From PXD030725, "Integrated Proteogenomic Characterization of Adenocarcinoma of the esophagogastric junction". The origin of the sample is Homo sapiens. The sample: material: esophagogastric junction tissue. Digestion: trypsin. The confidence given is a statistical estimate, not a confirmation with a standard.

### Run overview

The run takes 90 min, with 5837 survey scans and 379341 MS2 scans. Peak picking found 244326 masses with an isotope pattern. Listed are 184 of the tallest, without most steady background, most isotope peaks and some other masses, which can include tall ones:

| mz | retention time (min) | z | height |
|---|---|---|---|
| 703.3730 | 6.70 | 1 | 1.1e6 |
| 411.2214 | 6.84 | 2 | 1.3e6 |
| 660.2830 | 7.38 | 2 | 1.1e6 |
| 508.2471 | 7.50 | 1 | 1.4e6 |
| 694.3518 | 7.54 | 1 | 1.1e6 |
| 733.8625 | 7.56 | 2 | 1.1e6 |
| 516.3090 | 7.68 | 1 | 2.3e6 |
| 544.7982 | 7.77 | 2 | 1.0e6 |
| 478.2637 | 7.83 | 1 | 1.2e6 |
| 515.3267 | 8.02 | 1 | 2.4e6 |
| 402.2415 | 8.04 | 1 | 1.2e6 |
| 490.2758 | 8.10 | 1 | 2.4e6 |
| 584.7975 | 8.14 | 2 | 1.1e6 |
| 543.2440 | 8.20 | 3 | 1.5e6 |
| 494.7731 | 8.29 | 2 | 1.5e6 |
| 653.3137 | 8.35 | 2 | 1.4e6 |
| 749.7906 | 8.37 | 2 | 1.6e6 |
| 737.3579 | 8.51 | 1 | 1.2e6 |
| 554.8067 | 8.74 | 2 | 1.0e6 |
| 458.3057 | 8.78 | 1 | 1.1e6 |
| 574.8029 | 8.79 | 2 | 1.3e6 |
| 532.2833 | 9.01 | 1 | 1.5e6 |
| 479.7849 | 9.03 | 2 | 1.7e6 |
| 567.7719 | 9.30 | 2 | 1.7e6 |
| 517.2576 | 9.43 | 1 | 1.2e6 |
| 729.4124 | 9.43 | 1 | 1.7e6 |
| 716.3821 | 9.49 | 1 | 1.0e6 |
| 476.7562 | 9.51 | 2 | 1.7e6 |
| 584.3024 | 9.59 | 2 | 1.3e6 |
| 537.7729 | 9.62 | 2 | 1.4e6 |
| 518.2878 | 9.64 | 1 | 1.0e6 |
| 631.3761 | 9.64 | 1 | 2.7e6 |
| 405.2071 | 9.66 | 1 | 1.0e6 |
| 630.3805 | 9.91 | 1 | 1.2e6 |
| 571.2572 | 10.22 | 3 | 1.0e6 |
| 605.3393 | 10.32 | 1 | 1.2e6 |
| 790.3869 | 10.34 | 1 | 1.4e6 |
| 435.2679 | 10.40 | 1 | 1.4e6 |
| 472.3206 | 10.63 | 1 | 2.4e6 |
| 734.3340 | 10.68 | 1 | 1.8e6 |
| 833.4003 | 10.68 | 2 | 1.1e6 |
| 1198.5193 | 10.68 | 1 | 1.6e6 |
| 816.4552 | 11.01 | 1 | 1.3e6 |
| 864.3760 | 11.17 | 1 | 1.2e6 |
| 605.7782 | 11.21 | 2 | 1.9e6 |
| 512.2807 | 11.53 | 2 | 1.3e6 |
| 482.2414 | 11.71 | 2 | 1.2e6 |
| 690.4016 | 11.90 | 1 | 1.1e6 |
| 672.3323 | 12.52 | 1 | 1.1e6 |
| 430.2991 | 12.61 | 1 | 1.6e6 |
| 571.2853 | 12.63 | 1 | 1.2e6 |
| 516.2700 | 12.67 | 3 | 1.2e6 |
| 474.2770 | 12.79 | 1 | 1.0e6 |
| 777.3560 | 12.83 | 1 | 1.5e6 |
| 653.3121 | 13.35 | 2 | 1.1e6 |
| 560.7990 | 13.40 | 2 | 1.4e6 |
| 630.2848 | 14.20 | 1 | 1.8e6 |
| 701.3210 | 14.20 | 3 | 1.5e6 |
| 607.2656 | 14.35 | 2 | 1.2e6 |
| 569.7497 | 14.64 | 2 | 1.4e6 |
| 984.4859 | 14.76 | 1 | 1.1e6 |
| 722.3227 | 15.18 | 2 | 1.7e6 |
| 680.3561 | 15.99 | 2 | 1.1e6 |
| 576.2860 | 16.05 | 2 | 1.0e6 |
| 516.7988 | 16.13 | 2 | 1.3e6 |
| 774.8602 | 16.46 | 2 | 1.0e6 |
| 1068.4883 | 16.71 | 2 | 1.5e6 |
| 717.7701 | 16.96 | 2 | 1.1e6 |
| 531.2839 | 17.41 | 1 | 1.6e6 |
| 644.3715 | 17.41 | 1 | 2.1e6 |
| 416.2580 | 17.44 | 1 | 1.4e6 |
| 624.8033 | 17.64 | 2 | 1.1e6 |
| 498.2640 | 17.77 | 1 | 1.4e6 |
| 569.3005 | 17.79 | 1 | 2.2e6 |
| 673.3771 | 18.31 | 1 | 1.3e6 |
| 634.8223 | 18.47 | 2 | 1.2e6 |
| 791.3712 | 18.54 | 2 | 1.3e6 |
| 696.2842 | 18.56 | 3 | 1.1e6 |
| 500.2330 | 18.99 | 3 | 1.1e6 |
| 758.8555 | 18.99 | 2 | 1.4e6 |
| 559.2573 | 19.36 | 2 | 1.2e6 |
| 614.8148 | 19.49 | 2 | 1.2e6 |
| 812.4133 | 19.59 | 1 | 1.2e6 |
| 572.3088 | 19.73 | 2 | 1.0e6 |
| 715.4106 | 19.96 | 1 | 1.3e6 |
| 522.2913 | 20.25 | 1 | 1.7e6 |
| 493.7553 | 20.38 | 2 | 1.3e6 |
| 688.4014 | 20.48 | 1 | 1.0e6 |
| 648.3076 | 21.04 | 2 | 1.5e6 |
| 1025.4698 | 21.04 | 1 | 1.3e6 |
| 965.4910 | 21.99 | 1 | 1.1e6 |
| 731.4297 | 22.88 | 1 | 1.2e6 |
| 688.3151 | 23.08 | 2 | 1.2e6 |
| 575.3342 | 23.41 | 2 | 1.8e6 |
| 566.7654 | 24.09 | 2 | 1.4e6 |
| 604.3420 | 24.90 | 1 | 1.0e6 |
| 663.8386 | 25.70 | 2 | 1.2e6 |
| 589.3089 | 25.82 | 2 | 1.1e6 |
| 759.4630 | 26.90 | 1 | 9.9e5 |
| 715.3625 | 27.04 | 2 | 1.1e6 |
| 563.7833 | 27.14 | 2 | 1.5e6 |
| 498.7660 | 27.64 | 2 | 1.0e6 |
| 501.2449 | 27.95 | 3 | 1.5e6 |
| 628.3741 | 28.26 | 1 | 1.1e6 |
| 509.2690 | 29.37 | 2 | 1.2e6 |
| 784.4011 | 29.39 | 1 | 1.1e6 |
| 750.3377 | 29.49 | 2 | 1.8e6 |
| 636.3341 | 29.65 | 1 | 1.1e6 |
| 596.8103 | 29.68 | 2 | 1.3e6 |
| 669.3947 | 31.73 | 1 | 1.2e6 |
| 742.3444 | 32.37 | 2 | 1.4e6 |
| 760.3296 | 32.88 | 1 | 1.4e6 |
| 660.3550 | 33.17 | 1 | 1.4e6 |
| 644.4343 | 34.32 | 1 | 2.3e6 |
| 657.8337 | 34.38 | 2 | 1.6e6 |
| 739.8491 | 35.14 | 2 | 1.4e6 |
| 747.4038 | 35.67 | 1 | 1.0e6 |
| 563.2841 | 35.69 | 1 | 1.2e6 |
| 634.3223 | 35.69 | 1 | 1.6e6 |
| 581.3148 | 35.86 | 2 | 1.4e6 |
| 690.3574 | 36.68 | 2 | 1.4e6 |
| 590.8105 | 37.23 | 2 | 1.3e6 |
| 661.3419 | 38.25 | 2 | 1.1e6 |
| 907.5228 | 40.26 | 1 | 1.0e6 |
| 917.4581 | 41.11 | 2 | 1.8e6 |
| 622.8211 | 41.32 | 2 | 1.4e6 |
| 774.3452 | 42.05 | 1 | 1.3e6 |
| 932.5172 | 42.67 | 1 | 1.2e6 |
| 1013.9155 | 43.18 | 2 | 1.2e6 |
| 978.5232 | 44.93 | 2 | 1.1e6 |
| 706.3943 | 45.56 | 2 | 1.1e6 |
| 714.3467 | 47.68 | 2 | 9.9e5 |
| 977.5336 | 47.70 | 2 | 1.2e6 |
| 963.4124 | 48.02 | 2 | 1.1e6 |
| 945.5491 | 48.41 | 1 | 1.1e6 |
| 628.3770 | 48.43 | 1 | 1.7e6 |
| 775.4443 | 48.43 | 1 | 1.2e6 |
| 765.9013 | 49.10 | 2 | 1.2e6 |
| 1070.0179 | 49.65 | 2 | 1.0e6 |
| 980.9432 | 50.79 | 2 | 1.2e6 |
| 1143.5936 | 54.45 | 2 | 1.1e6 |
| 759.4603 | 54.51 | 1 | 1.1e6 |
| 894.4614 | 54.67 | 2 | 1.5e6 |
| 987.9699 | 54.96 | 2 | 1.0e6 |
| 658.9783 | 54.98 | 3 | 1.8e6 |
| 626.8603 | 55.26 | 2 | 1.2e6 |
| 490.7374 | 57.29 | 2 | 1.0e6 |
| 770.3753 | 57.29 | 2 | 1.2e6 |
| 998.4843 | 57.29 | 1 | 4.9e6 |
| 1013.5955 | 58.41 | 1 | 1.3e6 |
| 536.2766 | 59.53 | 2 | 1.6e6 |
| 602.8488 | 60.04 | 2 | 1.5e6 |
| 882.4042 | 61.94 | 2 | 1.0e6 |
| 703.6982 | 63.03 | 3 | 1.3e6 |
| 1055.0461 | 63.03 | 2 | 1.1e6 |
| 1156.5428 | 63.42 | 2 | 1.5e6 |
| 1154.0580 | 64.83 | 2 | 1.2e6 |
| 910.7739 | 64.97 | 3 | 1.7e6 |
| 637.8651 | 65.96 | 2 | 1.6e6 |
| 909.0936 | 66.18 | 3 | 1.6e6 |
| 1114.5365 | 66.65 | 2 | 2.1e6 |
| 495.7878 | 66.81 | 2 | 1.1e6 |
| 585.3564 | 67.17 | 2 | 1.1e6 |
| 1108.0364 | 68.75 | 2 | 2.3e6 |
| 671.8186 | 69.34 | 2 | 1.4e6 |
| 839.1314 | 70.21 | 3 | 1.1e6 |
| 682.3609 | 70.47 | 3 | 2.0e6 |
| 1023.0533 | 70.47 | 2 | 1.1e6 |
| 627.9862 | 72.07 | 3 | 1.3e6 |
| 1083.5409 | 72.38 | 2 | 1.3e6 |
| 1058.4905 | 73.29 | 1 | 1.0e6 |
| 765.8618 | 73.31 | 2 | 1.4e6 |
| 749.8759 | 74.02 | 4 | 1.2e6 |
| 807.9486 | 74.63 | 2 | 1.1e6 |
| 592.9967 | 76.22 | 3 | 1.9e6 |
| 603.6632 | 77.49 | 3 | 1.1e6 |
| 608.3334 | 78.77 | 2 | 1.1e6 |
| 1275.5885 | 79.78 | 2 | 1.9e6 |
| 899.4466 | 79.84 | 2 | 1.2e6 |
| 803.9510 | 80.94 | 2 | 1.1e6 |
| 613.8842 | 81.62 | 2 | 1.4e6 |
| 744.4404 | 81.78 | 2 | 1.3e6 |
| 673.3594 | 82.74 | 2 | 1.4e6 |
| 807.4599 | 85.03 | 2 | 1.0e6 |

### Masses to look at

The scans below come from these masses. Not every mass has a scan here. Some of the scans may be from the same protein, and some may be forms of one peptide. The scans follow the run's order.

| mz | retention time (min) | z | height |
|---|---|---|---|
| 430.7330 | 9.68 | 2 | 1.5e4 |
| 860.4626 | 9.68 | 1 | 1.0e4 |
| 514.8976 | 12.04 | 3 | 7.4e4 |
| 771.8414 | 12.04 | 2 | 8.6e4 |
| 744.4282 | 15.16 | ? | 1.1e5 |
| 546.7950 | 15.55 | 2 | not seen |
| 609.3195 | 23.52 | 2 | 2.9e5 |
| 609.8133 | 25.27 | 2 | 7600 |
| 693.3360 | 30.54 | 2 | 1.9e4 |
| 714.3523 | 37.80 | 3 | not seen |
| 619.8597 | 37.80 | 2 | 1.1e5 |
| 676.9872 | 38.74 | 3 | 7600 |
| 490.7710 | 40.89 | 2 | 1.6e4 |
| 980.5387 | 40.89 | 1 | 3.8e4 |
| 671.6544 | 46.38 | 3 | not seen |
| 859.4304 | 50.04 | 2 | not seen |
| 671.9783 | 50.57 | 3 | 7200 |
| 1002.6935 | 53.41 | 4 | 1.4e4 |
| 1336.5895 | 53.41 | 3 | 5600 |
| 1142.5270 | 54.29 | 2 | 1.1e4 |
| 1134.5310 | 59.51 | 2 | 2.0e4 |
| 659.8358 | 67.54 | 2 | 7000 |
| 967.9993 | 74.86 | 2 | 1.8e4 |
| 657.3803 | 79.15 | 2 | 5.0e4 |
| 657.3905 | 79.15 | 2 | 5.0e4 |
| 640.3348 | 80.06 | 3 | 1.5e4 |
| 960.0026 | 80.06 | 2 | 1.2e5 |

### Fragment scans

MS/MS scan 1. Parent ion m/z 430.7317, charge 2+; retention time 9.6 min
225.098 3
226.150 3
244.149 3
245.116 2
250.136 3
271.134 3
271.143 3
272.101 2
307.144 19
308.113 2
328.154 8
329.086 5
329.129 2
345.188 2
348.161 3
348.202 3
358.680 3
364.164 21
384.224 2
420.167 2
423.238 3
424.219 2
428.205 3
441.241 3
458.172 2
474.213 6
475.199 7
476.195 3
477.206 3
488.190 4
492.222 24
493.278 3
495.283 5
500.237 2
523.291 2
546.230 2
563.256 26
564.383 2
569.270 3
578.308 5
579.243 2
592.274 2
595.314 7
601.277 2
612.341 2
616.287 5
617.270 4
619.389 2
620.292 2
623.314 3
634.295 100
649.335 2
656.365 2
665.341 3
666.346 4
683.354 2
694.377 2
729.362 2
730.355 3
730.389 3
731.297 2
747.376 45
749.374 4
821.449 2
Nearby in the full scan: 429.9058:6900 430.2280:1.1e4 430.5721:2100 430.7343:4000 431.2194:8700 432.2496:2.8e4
Peptide: ILAAQGC[Carbamidomethyl]K
Probability: 0.99
What each peak is:
y2	307.14
y3	364.16
y4	492.22
y5	563.26
y6	634.30
y7	747.38
y4-H2O	474.21
y4-NH3	475.20
y5-NH3	546.23
y6-NH3	617.27
y7-NH3	730.36
int(LAAQ)	384.22

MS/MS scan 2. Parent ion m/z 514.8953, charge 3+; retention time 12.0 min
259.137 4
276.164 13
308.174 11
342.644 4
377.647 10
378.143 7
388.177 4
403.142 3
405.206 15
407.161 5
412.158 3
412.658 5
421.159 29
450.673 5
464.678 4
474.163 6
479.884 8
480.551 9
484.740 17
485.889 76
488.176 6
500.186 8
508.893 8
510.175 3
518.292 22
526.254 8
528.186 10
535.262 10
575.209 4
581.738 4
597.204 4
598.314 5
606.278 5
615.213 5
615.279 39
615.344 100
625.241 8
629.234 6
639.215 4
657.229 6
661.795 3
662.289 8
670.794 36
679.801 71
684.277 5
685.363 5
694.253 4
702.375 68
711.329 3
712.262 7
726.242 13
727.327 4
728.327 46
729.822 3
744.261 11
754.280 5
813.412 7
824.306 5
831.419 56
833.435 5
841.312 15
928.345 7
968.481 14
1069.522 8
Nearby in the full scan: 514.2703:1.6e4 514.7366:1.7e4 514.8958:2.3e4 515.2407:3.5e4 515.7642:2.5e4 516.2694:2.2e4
Peptide: SPEC[Carbamidomethyl]THESPLETR
Probability: 0.99
What each peak is:
y2	276.16
y3	405.21
y4	518.29
y5	615.34
y5^2+	308.17
y6	702.38
y7	831.42
y8	968.48
y8^2+	484.74
y9	1069.52
y9^2+	535.26
y10^2+	615.28
y11^2+	679.80
y12^2+	728.33
y12^3+	485.89
b4	474.16
b5	575.21
b6	712.26
b7	841.31
b7^2+	421.16
b8	928.35
b8^2+	464.68
y2-NH3	259.14
y3-NH3	388.18
y5-NH3	598.31
y7-H2O	813.41
y9-H2O^2+	526.25
y10-H2O^2+	606.28
y11-H2O^2+	670.79
b6-H2O	694.25
b7-H2O^2+	412.16
a6	684.28
parent-H2O^3+	508.89
int(PEC[Carbamidomethyl]T)	488.18
int(EC[Carbamidomethyl]TH)	528.19
int(PEC[Carbamidomethyl]TH)	625.24
int(PEC[Carbamidomethyl]THE)	754.28

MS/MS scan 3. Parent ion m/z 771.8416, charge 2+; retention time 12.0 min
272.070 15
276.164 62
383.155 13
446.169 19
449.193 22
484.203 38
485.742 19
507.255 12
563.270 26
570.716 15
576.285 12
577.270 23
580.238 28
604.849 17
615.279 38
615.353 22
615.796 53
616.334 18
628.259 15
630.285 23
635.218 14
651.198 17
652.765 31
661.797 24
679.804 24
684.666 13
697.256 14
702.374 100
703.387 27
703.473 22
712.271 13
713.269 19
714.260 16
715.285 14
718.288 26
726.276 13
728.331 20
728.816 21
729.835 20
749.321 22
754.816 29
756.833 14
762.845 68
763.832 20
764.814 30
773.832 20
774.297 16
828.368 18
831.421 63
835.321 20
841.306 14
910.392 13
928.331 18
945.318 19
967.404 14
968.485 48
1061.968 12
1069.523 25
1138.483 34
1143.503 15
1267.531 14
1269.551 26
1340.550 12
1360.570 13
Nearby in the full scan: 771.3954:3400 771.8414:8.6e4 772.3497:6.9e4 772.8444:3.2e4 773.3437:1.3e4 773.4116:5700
Same neutral mass as scan 2, in a different charge state and at about the same time. Recurring here: scan 2's y5, y6, y7, y8, y9, y10^2+, y11^2+ and y12^2+.
Peptide: SPEC[Carbamidomethyl]THESPLETR
Probability: 0.99
What each peak is:
y2	276.16
y5	615.35
y6	702.37
y7	831.42
y8	968.49
y9	1069.52
y10^2+	615.28
y11^2+	679.80
y12^2+	728.33
b6	712.27
b7	841.31
b8	928.33
b10	1138.48
b11	1267.53
parent-H2O^2+	762.85

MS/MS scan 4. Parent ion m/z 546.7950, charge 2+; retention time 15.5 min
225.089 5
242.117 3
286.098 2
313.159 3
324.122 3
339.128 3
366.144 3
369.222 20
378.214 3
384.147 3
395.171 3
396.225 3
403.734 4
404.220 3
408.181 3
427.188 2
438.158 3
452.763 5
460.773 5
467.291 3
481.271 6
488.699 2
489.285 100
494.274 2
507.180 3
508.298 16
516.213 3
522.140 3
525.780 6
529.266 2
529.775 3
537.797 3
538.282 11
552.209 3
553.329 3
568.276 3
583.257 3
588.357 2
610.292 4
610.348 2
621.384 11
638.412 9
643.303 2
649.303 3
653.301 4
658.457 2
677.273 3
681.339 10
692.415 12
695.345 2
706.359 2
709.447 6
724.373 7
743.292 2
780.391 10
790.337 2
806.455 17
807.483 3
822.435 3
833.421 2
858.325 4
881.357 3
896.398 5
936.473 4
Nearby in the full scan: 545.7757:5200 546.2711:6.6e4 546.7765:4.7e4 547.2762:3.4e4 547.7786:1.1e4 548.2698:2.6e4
Peptide: DGPNALRPPR
Probability: 0.99
What each peak is:
y3	369.22
y5	638.41
y6	709.45
y8^2+	460.77
y9^2+	489.29
b4	384.15
b6	568.28
b7	724.37
y4-NH3	508.30
y5-NH3	621.38
y6-NH3	692.42
y7-NH3	806.46
y7-NH3^2+	403.73
b4-H2O	366.14
b5-NH3	438.16
b7-H2O	706.36
a3	242.12
parent-H2O^2+	537.80
parent-NH3^2+	538.28
int(PNAL)	396.23

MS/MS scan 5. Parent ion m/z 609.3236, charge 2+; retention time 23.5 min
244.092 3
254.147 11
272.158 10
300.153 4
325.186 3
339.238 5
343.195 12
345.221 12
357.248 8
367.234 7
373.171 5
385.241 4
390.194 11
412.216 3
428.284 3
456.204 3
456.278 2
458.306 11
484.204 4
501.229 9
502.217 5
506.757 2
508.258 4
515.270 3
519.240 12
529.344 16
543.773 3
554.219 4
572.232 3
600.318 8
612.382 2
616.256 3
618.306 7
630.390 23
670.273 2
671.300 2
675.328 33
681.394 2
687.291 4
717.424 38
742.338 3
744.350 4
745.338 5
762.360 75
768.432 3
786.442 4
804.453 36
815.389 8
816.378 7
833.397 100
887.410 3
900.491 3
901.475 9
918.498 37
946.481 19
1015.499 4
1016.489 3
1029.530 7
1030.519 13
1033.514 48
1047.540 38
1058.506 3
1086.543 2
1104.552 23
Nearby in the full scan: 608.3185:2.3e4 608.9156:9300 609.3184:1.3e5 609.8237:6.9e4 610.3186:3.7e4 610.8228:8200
Peptide: IASLASGVENEK
Probability: 0.99
What each peak is:
y3	390.19
y4	519.24
y5	618.31
y6	675.33
y7	762.36
y8	833.40
y9	946.48
y10	1033.51
y11	1104.55
b3	272.16
b4	385.24
b5	456.28
y3-NH3	373.17
y4-H2O	501.23
y4-NH3	502.22
y7-H2O	744.35
y7-NH3	745.34
y8-H2O	815.39
y8-NH3	816.38
y10-H2O	1015.50
y10-NH3	1016.49
y10-H2O^2+	508.26
y11-H2O	1086.54
y11-H2O^2+	543.77
b3-H2O	254.15
b4-H2O	367.23
b8-H2O	681.39
a4	357.25
a5	428.28
parent-H2O^2+	600.32
int(EN)	244.09
int(ASLA)	343.20

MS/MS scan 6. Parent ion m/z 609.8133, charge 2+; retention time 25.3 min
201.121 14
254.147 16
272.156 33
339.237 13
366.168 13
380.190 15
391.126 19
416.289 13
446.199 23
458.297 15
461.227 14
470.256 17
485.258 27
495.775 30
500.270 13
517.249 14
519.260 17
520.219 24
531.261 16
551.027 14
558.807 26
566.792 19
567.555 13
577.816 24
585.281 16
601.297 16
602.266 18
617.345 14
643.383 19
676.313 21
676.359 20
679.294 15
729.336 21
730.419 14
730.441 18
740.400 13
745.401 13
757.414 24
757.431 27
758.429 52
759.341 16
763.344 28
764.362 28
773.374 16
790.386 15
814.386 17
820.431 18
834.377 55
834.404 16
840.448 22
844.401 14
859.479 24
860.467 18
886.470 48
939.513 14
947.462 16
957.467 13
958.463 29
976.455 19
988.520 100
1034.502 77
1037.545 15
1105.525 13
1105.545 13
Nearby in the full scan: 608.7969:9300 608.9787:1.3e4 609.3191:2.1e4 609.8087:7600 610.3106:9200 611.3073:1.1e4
Relative to scan 5, this peptide measures about 0.98 Da heavier. Shared peaks include scan 5's b3. Moved by the same mass: scan 5's y4 to 520.22, y6 to 676.31, y7 to 763.34, y8 to 834.38, y9 to 947.46.
Peptide: IASLASGVEN[Deamidated]EK
Probability: 0.90
What each peak is:
y4	520.22
y6	676.31
y7	763.34
y8	834.38
y9	947.46
y10	1034.50
y11	1105.55
b3	272.16
y5-NH3	602.27
b3-H2O	254.15
parent-NH3^2+	601.30

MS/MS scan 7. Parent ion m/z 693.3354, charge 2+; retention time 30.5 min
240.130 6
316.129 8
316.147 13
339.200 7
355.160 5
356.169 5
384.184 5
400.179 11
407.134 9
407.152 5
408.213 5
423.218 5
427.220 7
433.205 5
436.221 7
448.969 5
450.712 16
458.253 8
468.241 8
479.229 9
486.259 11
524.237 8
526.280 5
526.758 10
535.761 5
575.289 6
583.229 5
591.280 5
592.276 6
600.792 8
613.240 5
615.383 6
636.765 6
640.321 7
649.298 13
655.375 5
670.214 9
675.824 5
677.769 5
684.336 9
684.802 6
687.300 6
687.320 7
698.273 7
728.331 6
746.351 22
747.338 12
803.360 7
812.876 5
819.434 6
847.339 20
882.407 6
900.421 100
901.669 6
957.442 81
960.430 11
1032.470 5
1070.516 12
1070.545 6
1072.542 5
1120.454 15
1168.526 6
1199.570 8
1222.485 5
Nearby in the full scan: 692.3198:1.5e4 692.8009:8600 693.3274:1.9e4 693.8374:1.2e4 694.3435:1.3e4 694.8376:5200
Peptide: SVELGPGPGGDMAAK
Probability: 0.99
What each peak is:
y6	592.28
y7	649.30
y8	746.35
y9	803.36
y10	900.42
y10^2+	450.71
y11	957.44
y11^2+	479.23
y12	1070.52
y12^2+	535.76
y13	1199.57
b3	316.15
b5	486.26
b7	640.32
b13	1168.53
y8-H2O	728.33
y10-H2O	882.41
y12-H2O^2+	526.76
y13-H2O^2+	591.28
b5-H2O	468.24
parent-H2O^2+	684.34

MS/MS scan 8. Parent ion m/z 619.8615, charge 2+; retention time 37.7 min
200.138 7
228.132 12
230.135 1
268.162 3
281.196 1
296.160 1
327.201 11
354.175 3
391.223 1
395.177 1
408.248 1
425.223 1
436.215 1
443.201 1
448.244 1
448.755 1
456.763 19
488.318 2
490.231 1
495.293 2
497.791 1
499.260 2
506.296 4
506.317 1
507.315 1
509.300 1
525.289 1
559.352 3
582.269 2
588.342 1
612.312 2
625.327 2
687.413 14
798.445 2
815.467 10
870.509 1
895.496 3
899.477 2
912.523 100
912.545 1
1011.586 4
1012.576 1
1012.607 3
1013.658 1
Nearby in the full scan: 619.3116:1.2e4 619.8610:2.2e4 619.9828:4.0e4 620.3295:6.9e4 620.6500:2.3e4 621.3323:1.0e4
Peptide: NLVPQQATVIR
Probability: 0.99
What each peak is:
y4	488.32
y5	559.35
y6	687.41
y7	815.47
y8	912.52
y8^2+	456.76
y9	1011.59
y9^2+	506.30
b2	228.13
b3	327.20
y7-NH3	798.45
y8-NH3	895.50
a2	200.14
int(PQQ)	354.18
int(PQQATV)	625.33

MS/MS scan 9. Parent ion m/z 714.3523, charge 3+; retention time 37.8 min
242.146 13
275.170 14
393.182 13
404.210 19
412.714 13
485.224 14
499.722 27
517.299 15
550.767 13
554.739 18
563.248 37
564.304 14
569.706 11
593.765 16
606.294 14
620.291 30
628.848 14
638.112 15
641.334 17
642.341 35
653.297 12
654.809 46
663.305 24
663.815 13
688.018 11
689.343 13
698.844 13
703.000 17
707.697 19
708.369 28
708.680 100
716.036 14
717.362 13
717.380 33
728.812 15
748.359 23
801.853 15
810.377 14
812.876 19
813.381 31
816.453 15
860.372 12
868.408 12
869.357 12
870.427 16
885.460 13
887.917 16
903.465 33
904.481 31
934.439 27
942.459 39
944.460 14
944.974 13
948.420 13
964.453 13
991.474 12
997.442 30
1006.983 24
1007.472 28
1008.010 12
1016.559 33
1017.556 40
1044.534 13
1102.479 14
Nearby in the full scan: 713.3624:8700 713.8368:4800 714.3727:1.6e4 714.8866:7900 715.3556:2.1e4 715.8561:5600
Peptide: KEMEINDHQLSVAELEQK
Probability: 0.99
What each peak is:
y2	275.17
y3	404.21
y4	517.30
y6	717.38
y7	816.45
y8	903.47
y9	1016.56
y11^2+	641.33
y12^2+	698.84
y16^2+	942.46
y17^2+	1006.98
b7	860.37
b8	997.44
b9^2+	563.25
b11^2+	663.31
b13^2+	748.36
b14^2+	812.88
y8-H2O	885.46
y10-NH3^2+	564.30
y15-NH3^2+	868.41
b9-NH3^2+	554.74
b11-NH3^2+	654.81
parent-NH3^3+	708.68
int(QL)	242.15
b14^2+ iso1	813.38
y9 iso1	1017.56

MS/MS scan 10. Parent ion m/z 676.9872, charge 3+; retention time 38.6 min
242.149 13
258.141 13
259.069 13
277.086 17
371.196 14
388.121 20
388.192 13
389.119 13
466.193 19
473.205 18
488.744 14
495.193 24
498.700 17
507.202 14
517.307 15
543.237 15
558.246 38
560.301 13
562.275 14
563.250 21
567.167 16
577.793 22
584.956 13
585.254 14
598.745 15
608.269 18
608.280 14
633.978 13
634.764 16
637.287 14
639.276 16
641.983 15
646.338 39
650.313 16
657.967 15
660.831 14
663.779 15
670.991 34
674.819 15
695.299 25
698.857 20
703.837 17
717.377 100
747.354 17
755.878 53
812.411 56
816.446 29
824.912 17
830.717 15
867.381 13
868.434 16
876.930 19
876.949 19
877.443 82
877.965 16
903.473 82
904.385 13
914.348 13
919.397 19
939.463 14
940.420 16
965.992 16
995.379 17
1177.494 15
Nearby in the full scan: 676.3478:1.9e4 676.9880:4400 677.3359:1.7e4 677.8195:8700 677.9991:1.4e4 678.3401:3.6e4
Relative to scan 9, the neutral mass is about 112.10 Da lighter. The peaks in common include that scan's y4, y6, y7, y8 and y12^2+. Shifted by that mass, divided by the ion's charge: that scan's b9^2+ to 507.20 (b8^2+ here).
Peptide: EM[Oxidation]EINDHQLSVAELEQK
Probability: 0.99
What each peak is:
y4	517.31
y5	646.34
y6	717.38
y7	816.45
y8	903.47
y12^2+	698.86
y13^2+	755.88
y14^2+	812.41
y15^2+	876.95
y16^3+	633.98
b2	277.09
b8^2+	507.20
y2-NH3	258.14
y13-NH3^2+	747.35
y15-NH3^2+	868.43
b3-H2O	388.12
b8-H2O	995.38
b8-NH3^2+	498.70
b10-NH3^2+	598.75
parent-H2O^3+	670.99
int(QL)	242.15
int(NDHQ)	495.19

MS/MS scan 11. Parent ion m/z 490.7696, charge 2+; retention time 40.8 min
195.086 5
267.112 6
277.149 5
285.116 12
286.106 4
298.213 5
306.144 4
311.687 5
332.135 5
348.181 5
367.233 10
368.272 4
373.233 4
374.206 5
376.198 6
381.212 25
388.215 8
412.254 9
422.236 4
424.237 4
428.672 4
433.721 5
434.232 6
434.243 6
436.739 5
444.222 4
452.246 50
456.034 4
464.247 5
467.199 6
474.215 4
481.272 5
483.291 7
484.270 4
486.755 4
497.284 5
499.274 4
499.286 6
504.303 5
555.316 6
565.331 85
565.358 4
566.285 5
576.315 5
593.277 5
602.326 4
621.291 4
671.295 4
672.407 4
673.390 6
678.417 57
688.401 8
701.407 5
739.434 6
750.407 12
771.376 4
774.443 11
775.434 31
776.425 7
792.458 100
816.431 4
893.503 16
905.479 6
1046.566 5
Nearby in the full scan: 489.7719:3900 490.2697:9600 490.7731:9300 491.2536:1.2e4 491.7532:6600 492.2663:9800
Peptide: STNIIASFK
Probability: 0.99
What each peak is:
y3	381.21
y4	452.25
y5	565.33
y6	678.42
y7	792.46
y8	893.50
y2-NH3	277.15
y7-H2O	774.44
y7-NH3	775.43
y7-NH3^2+	388.22
b3-H2O	285.12
int(IIA)	298.21
int(ASF)	306.14
int(NIIA)	412.25

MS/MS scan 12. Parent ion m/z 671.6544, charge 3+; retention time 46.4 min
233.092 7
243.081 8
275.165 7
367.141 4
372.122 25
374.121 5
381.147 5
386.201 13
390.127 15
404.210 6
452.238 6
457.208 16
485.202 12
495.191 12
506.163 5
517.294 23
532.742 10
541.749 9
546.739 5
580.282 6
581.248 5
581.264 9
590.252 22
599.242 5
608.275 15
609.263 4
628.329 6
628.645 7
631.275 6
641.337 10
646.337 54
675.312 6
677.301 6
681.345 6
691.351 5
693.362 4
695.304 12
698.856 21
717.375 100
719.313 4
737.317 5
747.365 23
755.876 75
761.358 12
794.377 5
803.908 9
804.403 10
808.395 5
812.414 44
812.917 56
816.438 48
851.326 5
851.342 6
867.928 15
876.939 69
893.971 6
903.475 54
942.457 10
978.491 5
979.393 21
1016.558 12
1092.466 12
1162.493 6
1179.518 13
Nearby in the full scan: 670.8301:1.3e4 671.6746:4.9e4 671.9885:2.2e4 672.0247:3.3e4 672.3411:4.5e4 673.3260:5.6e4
Against scan 10, this peptide measures about 16.00 Da lighter. Shared peaks include that scan's y5, y6, y7, y8, y12^2+, y13^2+, y14^2+ and y15^2+.
Peptide: EMEINDHQLSVAELEQK
Probability: 0.99
What each peak is:
y2	275.17
y3	404.21
y4	517.29
y5	646.34
y6	717.38
y7	816.44
y8	903.48
y8^2+	452.24
y9	1016.56
y11^2+	641.34
y12^2+	698.86
y13^2+	755.88
y14^2+	812.41
y15^2+	876.94
y16^2+	942.46
b3	390.13
y3-H2O	386.20
y5-H2O	628.33
y13-NH3^2+	747.37
y14-NH3^2+	803.91
y15-H2O^2+	867.93
b2-H2O	243.08
b3-H2O	372.12
b4-H2O	485.20
b5-H2O	599.24
b7-H2O	851.34
b8-H2O	979.39
b9-H2O	1092.47
b9-H2O^2+	546.74
b10-H2O	1179.52
b10-H2O^2+	590.25
b12-H2O^2+	675.31
a2	233.09
int(DHQ)	381.15
int(NDHQ)	495.19
y14-NH3^2+ iso1	804.40
y14^2+ iso1	812.92

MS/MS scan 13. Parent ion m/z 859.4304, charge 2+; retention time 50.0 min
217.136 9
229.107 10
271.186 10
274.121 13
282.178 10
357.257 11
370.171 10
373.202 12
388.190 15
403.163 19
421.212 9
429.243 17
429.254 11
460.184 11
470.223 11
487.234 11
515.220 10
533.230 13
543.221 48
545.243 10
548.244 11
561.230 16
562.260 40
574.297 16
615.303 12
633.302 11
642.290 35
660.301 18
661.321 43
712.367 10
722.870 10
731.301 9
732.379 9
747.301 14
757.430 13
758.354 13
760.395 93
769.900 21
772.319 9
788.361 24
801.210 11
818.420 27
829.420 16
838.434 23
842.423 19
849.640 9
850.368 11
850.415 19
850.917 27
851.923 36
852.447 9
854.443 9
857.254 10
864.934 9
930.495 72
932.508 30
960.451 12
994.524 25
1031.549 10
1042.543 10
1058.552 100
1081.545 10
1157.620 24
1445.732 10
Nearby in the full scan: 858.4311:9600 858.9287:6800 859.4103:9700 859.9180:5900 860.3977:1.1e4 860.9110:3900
Peptide: C[Carbamidomethyl]LEGTVQGLVVNTGDR
Probability: 0.99
What each peak is:
y5	562.26
y6	661.32
y7	760.40
y9	930.50
y10	1058.55
y11	1157.62
y14^2+	722.87
b2	274.12
b3	403.16
b4	460.18
b5	561.23
b6	660.30
b7	788.36
b5-H2O	543.22
b6-H2O	642.29
parent-H2O^2+	850.42
parent-NH3^2+	850.92

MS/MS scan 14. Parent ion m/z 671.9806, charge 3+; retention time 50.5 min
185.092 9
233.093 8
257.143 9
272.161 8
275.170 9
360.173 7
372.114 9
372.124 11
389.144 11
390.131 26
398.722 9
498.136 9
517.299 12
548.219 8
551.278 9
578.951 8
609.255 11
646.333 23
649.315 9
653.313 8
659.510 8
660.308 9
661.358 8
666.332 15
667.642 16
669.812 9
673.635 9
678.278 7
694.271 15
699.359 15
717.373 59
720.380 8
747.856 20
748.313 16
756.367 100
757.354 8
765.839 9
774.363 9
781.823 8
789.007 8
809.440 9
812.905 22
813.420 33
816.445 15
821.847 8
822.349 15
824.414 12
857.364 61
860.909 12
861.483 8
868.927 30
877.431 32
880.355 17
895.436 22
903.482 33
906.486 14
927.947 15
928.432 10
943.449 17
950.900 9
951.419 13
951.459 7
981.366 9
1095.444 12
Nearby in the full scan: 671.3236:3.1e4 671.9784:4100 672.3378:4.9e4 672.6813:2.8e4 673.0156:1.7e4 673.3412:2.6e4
Compared with scan 12, the neutral mass is about 0.98 Da heavier. Recurring here: that scan's b3, y2, y4, y5, y6, y7 and y8. Shifted by that mass, divided by the ion's charge: scan 12's y13^2+ to 756.37, y14^2+ to 812.91, y15^2+ to 877.43.
Peptide: EMEIN[Deamidated]DHQLSVAELEQK
Probability: 0.75
Alternatives: EMEINDHQ[Deamidated]LSVAELEQK (0.20)
What each peak is (first sequence):
y2	275.17
y4	517.30
y5	646.33
y6	717.37
y7	816.45
y8	903.48
y13^2+	756.37
y14^2+	812.91
y15^2+	877.43
b3	390.13
y6-H2O	699.36
y13-NH3^2+	747.86
y15-NH3^2+	868.93
b3-H2O	372.12
b8-NH3	981.37
a2	233.09

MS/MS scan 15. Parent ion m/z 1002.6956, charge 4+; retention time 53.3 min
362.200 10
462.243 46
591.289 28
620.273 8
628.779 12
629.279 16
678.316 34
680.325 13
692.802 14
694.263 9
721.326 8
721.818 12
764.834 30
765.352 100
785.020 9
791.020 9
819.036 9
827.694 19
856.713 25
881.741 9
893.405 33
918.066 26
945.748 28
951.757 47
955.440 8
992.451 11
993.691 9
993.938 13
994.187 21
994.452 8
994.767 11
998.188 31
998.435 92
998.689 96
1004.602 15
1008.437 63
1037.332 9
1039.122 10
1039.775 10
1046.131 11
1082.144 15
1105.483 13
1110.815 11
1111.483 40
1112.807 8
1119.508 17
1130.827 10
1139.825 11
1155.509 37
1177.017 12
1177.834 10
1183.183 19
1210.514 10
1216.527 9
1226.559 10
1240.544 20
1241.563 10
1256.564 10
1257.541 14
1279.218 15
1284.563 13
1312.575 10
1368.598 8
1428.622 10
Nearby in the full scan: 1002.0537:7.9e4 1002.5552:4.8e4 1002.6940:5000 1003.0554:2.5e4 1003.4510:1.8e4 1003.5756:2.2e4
Peptide: MTVSHLWFDNHIHTADTTEDQSGQTFDQSSETWR
Probability: 0.90
What each peak is:
y3	462.24
y4	591.29
y5	678.32
y6	765.35
y7	893.41
y8	1008.44
y9	1155.51
y10	1256.56
y10^2+	628.78
y11^2+	692.80
y12^2+	721.33
y13^2+	764.83
b11	1368.60
b21^2+	1240.54
b23^2+	1312.58
b24^3+	918.07
b25^3+	951.76
b27^3+	1039.12
b29^3+	1110.82
b30^3+	1139.83
b32^3+	1216.53
y10-NH3^2+	620.27
parent-H2O^4+	998.19
parent-NH3^4+	998.44
y10^2+ iso1	629.28
parent-NH3^4+ iso1	998.69

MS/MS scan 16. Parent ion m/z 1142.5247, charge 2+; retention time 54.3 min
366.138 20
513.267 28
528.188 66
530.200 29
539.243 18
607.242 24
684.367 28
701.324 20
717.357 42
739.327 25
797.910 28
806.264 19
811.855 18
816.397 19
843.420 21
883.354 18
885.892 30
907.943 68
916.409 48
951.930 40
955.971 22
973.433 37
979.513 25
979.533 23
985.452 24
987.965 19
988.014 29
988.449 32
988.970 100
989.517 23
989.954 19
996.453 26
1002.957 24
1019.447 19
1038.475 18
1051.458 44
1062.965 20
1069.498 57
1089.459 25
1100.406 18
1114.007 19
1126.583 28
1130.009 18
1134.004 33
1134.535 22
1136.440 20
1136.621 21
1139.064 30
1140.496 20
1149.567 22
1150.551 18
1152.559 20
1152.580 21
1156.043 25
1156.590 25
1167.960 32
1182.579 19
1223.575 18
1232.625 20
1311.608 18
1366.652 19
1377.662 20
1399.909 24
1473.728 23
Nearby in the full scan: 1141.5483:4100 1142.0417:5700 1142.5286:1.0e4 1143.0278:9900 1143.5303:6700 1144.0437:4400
Peptide: AENYELYSVELGPGPGGDM[Oxidation]AAK
Probability: 0.90
What each peak is:
y10	916.41
y11	973.43
y15^2+	701.32
y19^2+	985.45
b5	607.24
b9	1069.50
b11	1311.61
b9-H2O	1051.46
parent-NH3^2+	1134.00

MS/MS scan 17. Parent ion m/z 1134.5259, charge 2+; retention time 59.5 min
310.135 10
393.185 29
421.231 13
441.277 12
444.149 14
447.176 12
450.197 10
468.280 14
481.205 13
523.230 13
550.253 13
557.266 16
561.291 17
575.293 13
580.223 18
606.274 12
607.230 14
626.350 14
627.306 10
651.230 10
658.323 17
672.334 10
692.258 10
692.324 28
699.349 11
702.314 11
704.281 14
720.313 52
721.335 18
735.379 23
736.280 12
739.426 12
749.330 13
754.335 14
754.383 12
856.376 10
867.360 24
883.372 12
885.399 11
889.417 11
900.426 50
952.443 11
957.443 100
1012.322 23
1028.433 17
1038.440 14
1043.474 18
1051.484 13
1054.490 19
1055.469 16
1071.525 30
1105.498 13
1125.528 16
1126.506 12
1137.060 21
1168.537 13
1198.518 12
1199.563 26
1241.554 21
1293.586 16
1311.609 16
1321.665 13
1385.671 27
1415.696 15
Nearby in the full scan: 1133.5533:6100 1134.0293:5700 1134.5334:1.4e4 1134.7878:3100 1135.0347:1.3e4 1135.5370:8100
Relative to scan 16, this peptide measures about 16.00 Da lighter. Shared peaks include scan 16's b5 and b11. Shifted by that mass: that scan's y10 to 900.43, y11 to 957.44.
Peptide: AENYELYSVELGPGPGGDMAAK
Probability: 0.90
What each peak is:
y10	900.43
y11	957.44
y13	1199.56
y15	1385.67
b5	607.23
b6	720.31
b7	883.37
b10	1198.52
b11	1311.61
b6-H2O	702.31
b9-H2O	1051.48
b11-H2O	1293.59
a6	692.32
parent-H2O^2+	1125.53

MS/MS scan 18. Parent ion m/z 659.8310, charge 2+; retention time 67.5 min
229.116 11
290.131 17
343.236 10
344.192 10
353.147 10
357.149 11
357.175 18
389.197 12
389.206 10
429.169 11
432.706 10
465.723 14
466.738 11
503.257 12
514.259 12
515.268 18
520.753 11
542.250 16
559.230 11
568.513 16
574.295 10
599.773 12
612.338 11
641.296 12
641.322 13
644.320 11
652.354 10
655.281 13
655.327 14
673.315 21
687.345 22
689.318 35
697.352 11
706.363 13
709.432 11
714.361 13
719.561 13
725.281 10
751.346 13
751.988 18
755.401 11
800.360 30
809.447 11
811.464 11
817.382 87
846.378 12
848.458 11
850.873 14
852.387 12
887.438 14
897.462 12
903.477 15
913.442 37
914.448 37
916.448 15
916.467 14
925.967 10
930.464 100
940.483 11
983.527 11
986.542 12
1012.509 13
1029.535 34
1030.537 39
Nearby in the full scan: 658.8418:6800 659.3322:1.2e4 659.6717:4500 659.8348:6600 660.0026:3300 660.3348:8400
Peptide: FQINADQLVVGD
Probability: 0.99
What each peak is:
y3	290.13
y4	389.21
b4	503.26
b5	574.30
b6	689.32
b7	817.38
b8	930.46
b9	1029.54
y6-H2O	612.34
b7-NH3	800.36
b8-NH3	913.44
b9-NH3	1012.51
int(DQL)	357.18
int(NADQ)	429.17
b8-NH3 iso1	914.45
b9 iso1	1030.54

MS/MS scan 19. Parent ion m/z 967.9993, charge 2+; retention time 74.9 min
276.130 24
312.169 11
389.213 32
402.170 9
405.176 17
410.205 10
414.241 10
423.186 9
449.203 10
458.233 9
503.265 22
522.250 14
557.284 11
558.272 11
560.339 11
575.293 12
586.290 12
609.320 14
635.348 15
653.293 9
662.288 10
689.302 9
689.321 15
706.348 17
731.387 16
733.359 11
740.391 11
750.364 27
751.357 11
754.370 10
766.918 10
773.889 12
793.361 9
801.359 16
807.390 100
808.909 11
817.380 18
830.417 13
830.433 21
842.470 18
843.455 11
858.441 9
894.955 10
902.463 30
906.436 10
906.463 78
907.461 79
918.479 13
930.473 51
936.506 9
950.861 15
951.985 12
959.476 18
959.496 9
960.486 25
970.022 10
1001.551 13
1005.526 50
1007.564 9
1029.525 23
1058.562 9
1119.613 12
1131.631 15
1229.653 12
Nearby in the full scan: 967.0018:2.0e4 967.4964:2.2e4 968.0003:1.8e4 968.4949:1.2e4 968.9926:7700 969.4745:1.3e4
Against scan 18, this peptide measures about 616.34 Da heavier. The peaks in common include scan 18's b4, b6, b7, b8 and b9. Shifted by that mass: that scan's y3 to 906.46 (y8 here), y4 to 1005.53 (y9 here).
Peptide: FQINADQLVVGDLVEM[Oxidation]K
Probability: 0.99
What each peak is:
y3	423.19
y4	522.25
y5	635.35
y6	750.36
y7	807.39
y8	906.46
y9	1005.53
y14^2+	773.89
y15^2+	830.43
b2	276.13
b3	389.21
b4	503.27
b6	689.32
b7	817.38
b8	930.47
b9	1029.53
y3-H2O	405.18
y11-NH3	1229.65
a8	902.46
parent-NH3^2+	959.48
y8 iso1	907.46

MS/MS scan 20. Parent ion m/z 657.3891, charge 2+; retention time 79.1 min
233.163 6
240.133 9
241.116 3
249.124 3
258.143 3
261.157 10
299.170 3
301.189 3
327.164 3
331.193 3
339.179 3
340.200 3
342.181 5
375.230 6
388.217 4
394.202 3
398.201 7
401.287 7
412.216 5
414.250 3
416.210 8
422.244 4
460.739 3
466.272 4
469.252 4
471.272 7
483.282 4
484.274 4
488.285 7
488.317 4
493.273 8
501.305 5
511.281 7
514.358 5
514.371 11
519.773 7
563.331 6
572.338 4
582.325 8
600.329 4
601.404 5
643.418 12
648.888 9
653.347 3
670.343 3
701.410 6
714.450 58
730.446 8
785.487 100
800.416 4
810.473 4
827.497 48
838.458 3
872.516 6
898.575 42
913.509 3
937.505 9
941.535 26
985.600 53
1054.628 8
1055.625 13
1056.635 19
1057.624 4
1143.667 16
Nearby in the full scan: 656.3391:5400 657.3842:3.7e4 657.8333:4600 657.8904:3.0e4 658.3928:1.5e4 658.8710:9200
Peptide: GLSASLAAELLLR
Probability: 0.99
What each peak is:
y3	401.29
y4	514.37
y5	643.42
y6	714.45
y7	785.49
y8	898.58
y9	985.60
y10	1056.64
y11	1143.67
y11^2+	572.34
b3	258.14
b5	416.21
b7	600.33
b9	800.42
b10	913.51
y11-H2O^2+	563.33
b3-H2O	240.13
b5-H2O	398.20
b6-H2O	511.28
b7-H2O	582.33
a5	388.22
parent-NH3^2+	648.89

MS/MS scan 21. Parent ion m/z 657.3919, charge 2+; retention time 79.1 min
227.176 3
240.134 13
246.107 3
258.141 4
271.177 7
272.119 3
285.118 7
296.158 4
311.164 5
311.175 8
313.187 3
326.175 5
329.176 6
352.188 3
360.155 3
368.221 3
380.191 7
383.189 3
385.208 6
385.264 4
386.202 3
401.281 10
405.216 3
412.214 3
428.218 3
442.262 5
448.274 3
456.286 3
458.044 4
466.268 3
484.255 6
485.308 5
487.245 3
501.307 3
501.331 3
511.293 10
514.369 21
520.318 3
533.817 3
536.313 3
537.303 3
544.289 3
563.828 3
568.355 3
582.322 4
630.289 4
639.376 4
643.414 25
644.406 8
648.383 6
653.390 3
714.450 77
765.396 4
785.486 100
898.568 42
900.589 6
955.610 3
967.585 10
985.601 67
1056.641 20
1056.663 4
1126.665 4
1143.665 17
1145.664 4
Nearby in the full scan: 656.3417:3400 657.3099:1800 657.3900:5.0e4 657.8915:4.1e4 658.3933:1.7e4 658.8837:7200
Same precursor as scan 20 and at about the same time. Recurring here: scan 20's y4, y5, y6, y7, y8, y9, y10 and y11.
Peptide: GLSASLAAELLLR
Probability: 0.99
What each peak is:
y3	401.28
y4	514.37
y5	643.41
y6	714.45
y7	785.49
y8	898.57
y9	985.60
y10	1056.64
y11	1143.67
b3	258.14
b4	329.18
y2-NH3	271.18
y9-H2O	967.59
y10-NH3^2+	520.32
y11-NH3	1126.67
y11-NH3^2+	563.83
b3-H2O	240.13
b4-H2O	311.18
b6-H2O	511.29
b7-H2O	582.32
parent-H2O^2+	648.38
int(LL)	227.18
int(SAS)	246.11
int(LAAE)	385.21

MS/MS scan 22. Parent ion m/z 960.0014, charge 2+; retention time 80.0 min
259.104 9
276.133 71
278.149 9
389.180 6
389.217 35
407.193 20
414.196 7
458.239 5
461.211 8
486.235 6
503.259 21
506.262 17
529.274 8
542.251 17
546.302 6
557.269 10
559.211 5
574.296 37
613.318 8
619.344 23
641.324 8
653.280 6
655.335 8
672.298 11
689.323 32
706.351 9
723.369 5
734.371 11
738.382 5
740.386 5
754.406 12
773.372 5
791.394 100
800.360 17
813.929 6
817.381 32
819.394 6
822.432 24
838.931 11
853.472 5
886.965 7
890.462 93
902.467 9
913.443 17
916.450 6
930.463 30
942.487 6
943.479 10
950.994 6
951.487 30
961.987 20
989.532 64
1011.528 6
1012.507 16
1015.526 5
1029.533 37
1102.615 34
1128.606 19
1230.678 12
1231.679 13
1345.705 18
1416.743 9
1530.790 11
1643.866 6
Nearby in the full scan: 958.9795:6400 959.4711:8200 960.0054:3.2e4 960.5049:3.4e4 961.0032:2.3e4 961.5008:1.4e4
Against scan 19, this peptide measures about 16.00 Da lighter. Shared peaks include scan 19's b2, b3, b4, b6, b7, b8 and b9. Shifted by that mass: scan 19's y3 to 407.19, y4 to 506.26, y5 to 619.34, y6 to 734.37, y7 to 791.39.
Peptide: FQINADQLVVGDLVEMK
Probability: 0.99
What each peak is:
y2	278.15
y3	407.19
y4	506.26
y5	619.34
y6	734.37
y7	791.39
y8	890.46
y9	989.53
y10	1102.62
y11	1230.68
y12	1345.71
y13	1416.74
y14	1530.79
y15	1643.87
y15^2+	822.43
b2	276.13
b3	389.22
b4	503.26
b5	574.30
b6	689.32
b7	817.38
b8	930.46
b9	1029.53
b10	1128.61
y3-H2O	389.18
y7-H2O	773.37
y15-NH3^2+	813.93
b2-NH3	259.10
b4-NH3	486.24
b5-NH3	557.27
b6-NH3	672.30
b7-NH3	800.36
b8-NH3	913.44
b9-H2O	1011.53
b9-NH3	1012.51
a5	546.30
a8	902.47
parent-H2O^2+	950.99
parent-NH3^2+	951.49
int(INAD)	414.20
y11 iso1	1231.68

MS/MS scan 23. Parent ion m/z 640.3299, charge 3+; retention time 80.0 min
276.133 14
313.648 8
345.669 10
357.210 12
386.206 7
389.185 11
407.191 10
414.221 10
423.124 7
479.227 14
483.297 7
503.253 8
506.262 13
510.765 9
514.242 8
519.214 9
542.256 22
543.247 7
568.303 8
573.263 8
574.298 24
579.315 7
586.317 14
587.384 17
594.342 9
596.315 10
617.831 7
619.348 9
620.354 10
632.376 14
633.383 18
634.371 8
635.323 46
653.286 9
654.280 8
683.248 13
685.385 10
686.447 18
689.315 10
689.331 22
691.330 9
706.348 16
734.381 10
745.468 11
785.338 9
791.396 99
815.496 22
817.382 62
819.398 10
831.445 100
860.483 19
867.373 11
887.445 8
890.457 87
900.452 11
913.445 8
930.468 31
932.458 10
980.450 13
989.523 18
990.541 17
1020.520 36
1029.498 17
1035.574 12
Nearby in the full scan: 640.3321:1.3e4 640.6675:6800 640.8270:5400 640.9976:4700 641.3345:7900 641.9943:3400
Same neutral mass as scan 22, in a different charge state and at about the same time. Shared peaks include scan 22's b8, y3, y4, y5, y6, y7, y8 and y9.
Peptide: FQINADQLVVGDLVEMK
Probability: 0.99
What each peak is:
y3	407.19
y4	506.26
y5	619.35
y6	734.38
y7	791.40
y8	890.46
y9	989.52
b2	276.13
b4	503.25
b5	574.30
b6	689.33
b7	817.38
b8	930.47
y3-H2O	389.19
b8-NH3	913.45

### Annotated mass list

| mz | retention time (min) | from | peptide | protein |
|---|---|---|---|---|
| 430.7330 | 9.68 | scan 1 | ILAAQGC[Carbamidomethyl]K | ATP4A |
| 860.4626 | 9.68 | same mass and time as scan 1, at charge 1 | ILAAQGC[Carbamidomethyl]K | ATP4A |
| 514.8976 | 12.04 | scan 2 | SPEC[Carbamidomethyl]THESPLETR | ATP4A |
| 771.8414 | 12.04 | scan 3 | SPEC[Carbamidomethyl]THESPLETR | ATP4A |
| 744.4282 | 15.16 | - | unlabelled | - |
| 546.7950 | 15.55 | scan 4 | DGPNALRPPR | ATP4A |
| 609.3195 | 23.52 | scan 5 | IASLASGVENEK | ATP4A |
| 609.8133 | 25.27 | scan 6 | IASLASGVEN[Deamidated]EK | ATP4A |
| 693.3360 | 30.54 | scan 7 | SVELGPGPGGDMAAK | ATP4A |
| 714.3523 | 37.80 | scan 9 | KEMEINDHQLSVAELEQK | ATP4A |
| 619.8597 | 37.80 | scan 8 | NLVPQQATVIR | ATP4A |
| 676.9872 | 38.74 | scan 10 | EM[Oxidation]EINDHQLSVAELEQK | ATP4A |
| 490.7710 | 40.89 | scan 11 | STNIIASFK | ATP4A |
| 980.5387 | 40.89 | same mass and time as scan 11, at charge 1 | STNIIASFK | ATP4A |
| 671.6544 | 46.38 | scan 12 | EMEINDHQLSVAELEQK | ATP4A |
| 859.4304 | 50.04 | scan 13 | C[Carbamidomethyl]LEGTVQGLVVNTGDR | ATP4A |
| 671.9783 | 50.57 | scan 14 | EMEIN[Deamidated]DHQLSVAELEQK (site uncertain) | ATP4A |
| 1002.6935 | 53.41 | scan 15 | MTVSHLWFDNHIHTADTTEDQSGQTFDQSSETWR | ATP4A |
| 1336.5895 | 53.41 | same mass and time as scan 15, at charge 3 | MTVSHLWFDNHIHTADTTEDQSGQTFDQSSETWR | ATP4A |
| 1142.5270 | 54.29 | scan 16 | AENYELYSVELGPGPGGDM[Oxidation]AAK | ATP4A |
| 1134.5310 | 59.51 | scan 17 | AENYELYSVELGPGPGGDMAAK | ATP4A |
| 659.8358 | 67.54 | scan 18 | FQINADQLVVGD | ATP4A |
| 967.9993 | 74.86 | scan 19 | FQINADQLVVGDLVEM[Oxidation]K | ATP4A |
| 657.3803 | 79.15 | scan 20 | GLSASLAAELLLR | ATP4A |
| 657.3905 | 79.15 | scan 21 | GLSASLAAELLLR | ATP4A |
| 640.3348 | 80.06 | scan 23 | FQINADQLVVGDLVEMK | ATP4A |
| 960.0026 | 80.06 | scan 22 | FQINADQLVVGDLVEMK | ATP4A |

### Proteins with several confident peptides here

- Scans 1, 2, 3, 4, 5, 6, 7, 8, 9, 10, 11, 12, 13, 14, 15, 16, 17, 18, 19, 20, 21, 22 and 23: 15 peptides of Potassium-transporting ATPase alpha chain 1 (ATP4A, P20648). These scans cover residues 4-25, 48-65, 73-95, 165-184, 189-205, 216-223, 239-251, 260-275, 281-292 and 397-430 of its 1035 residues.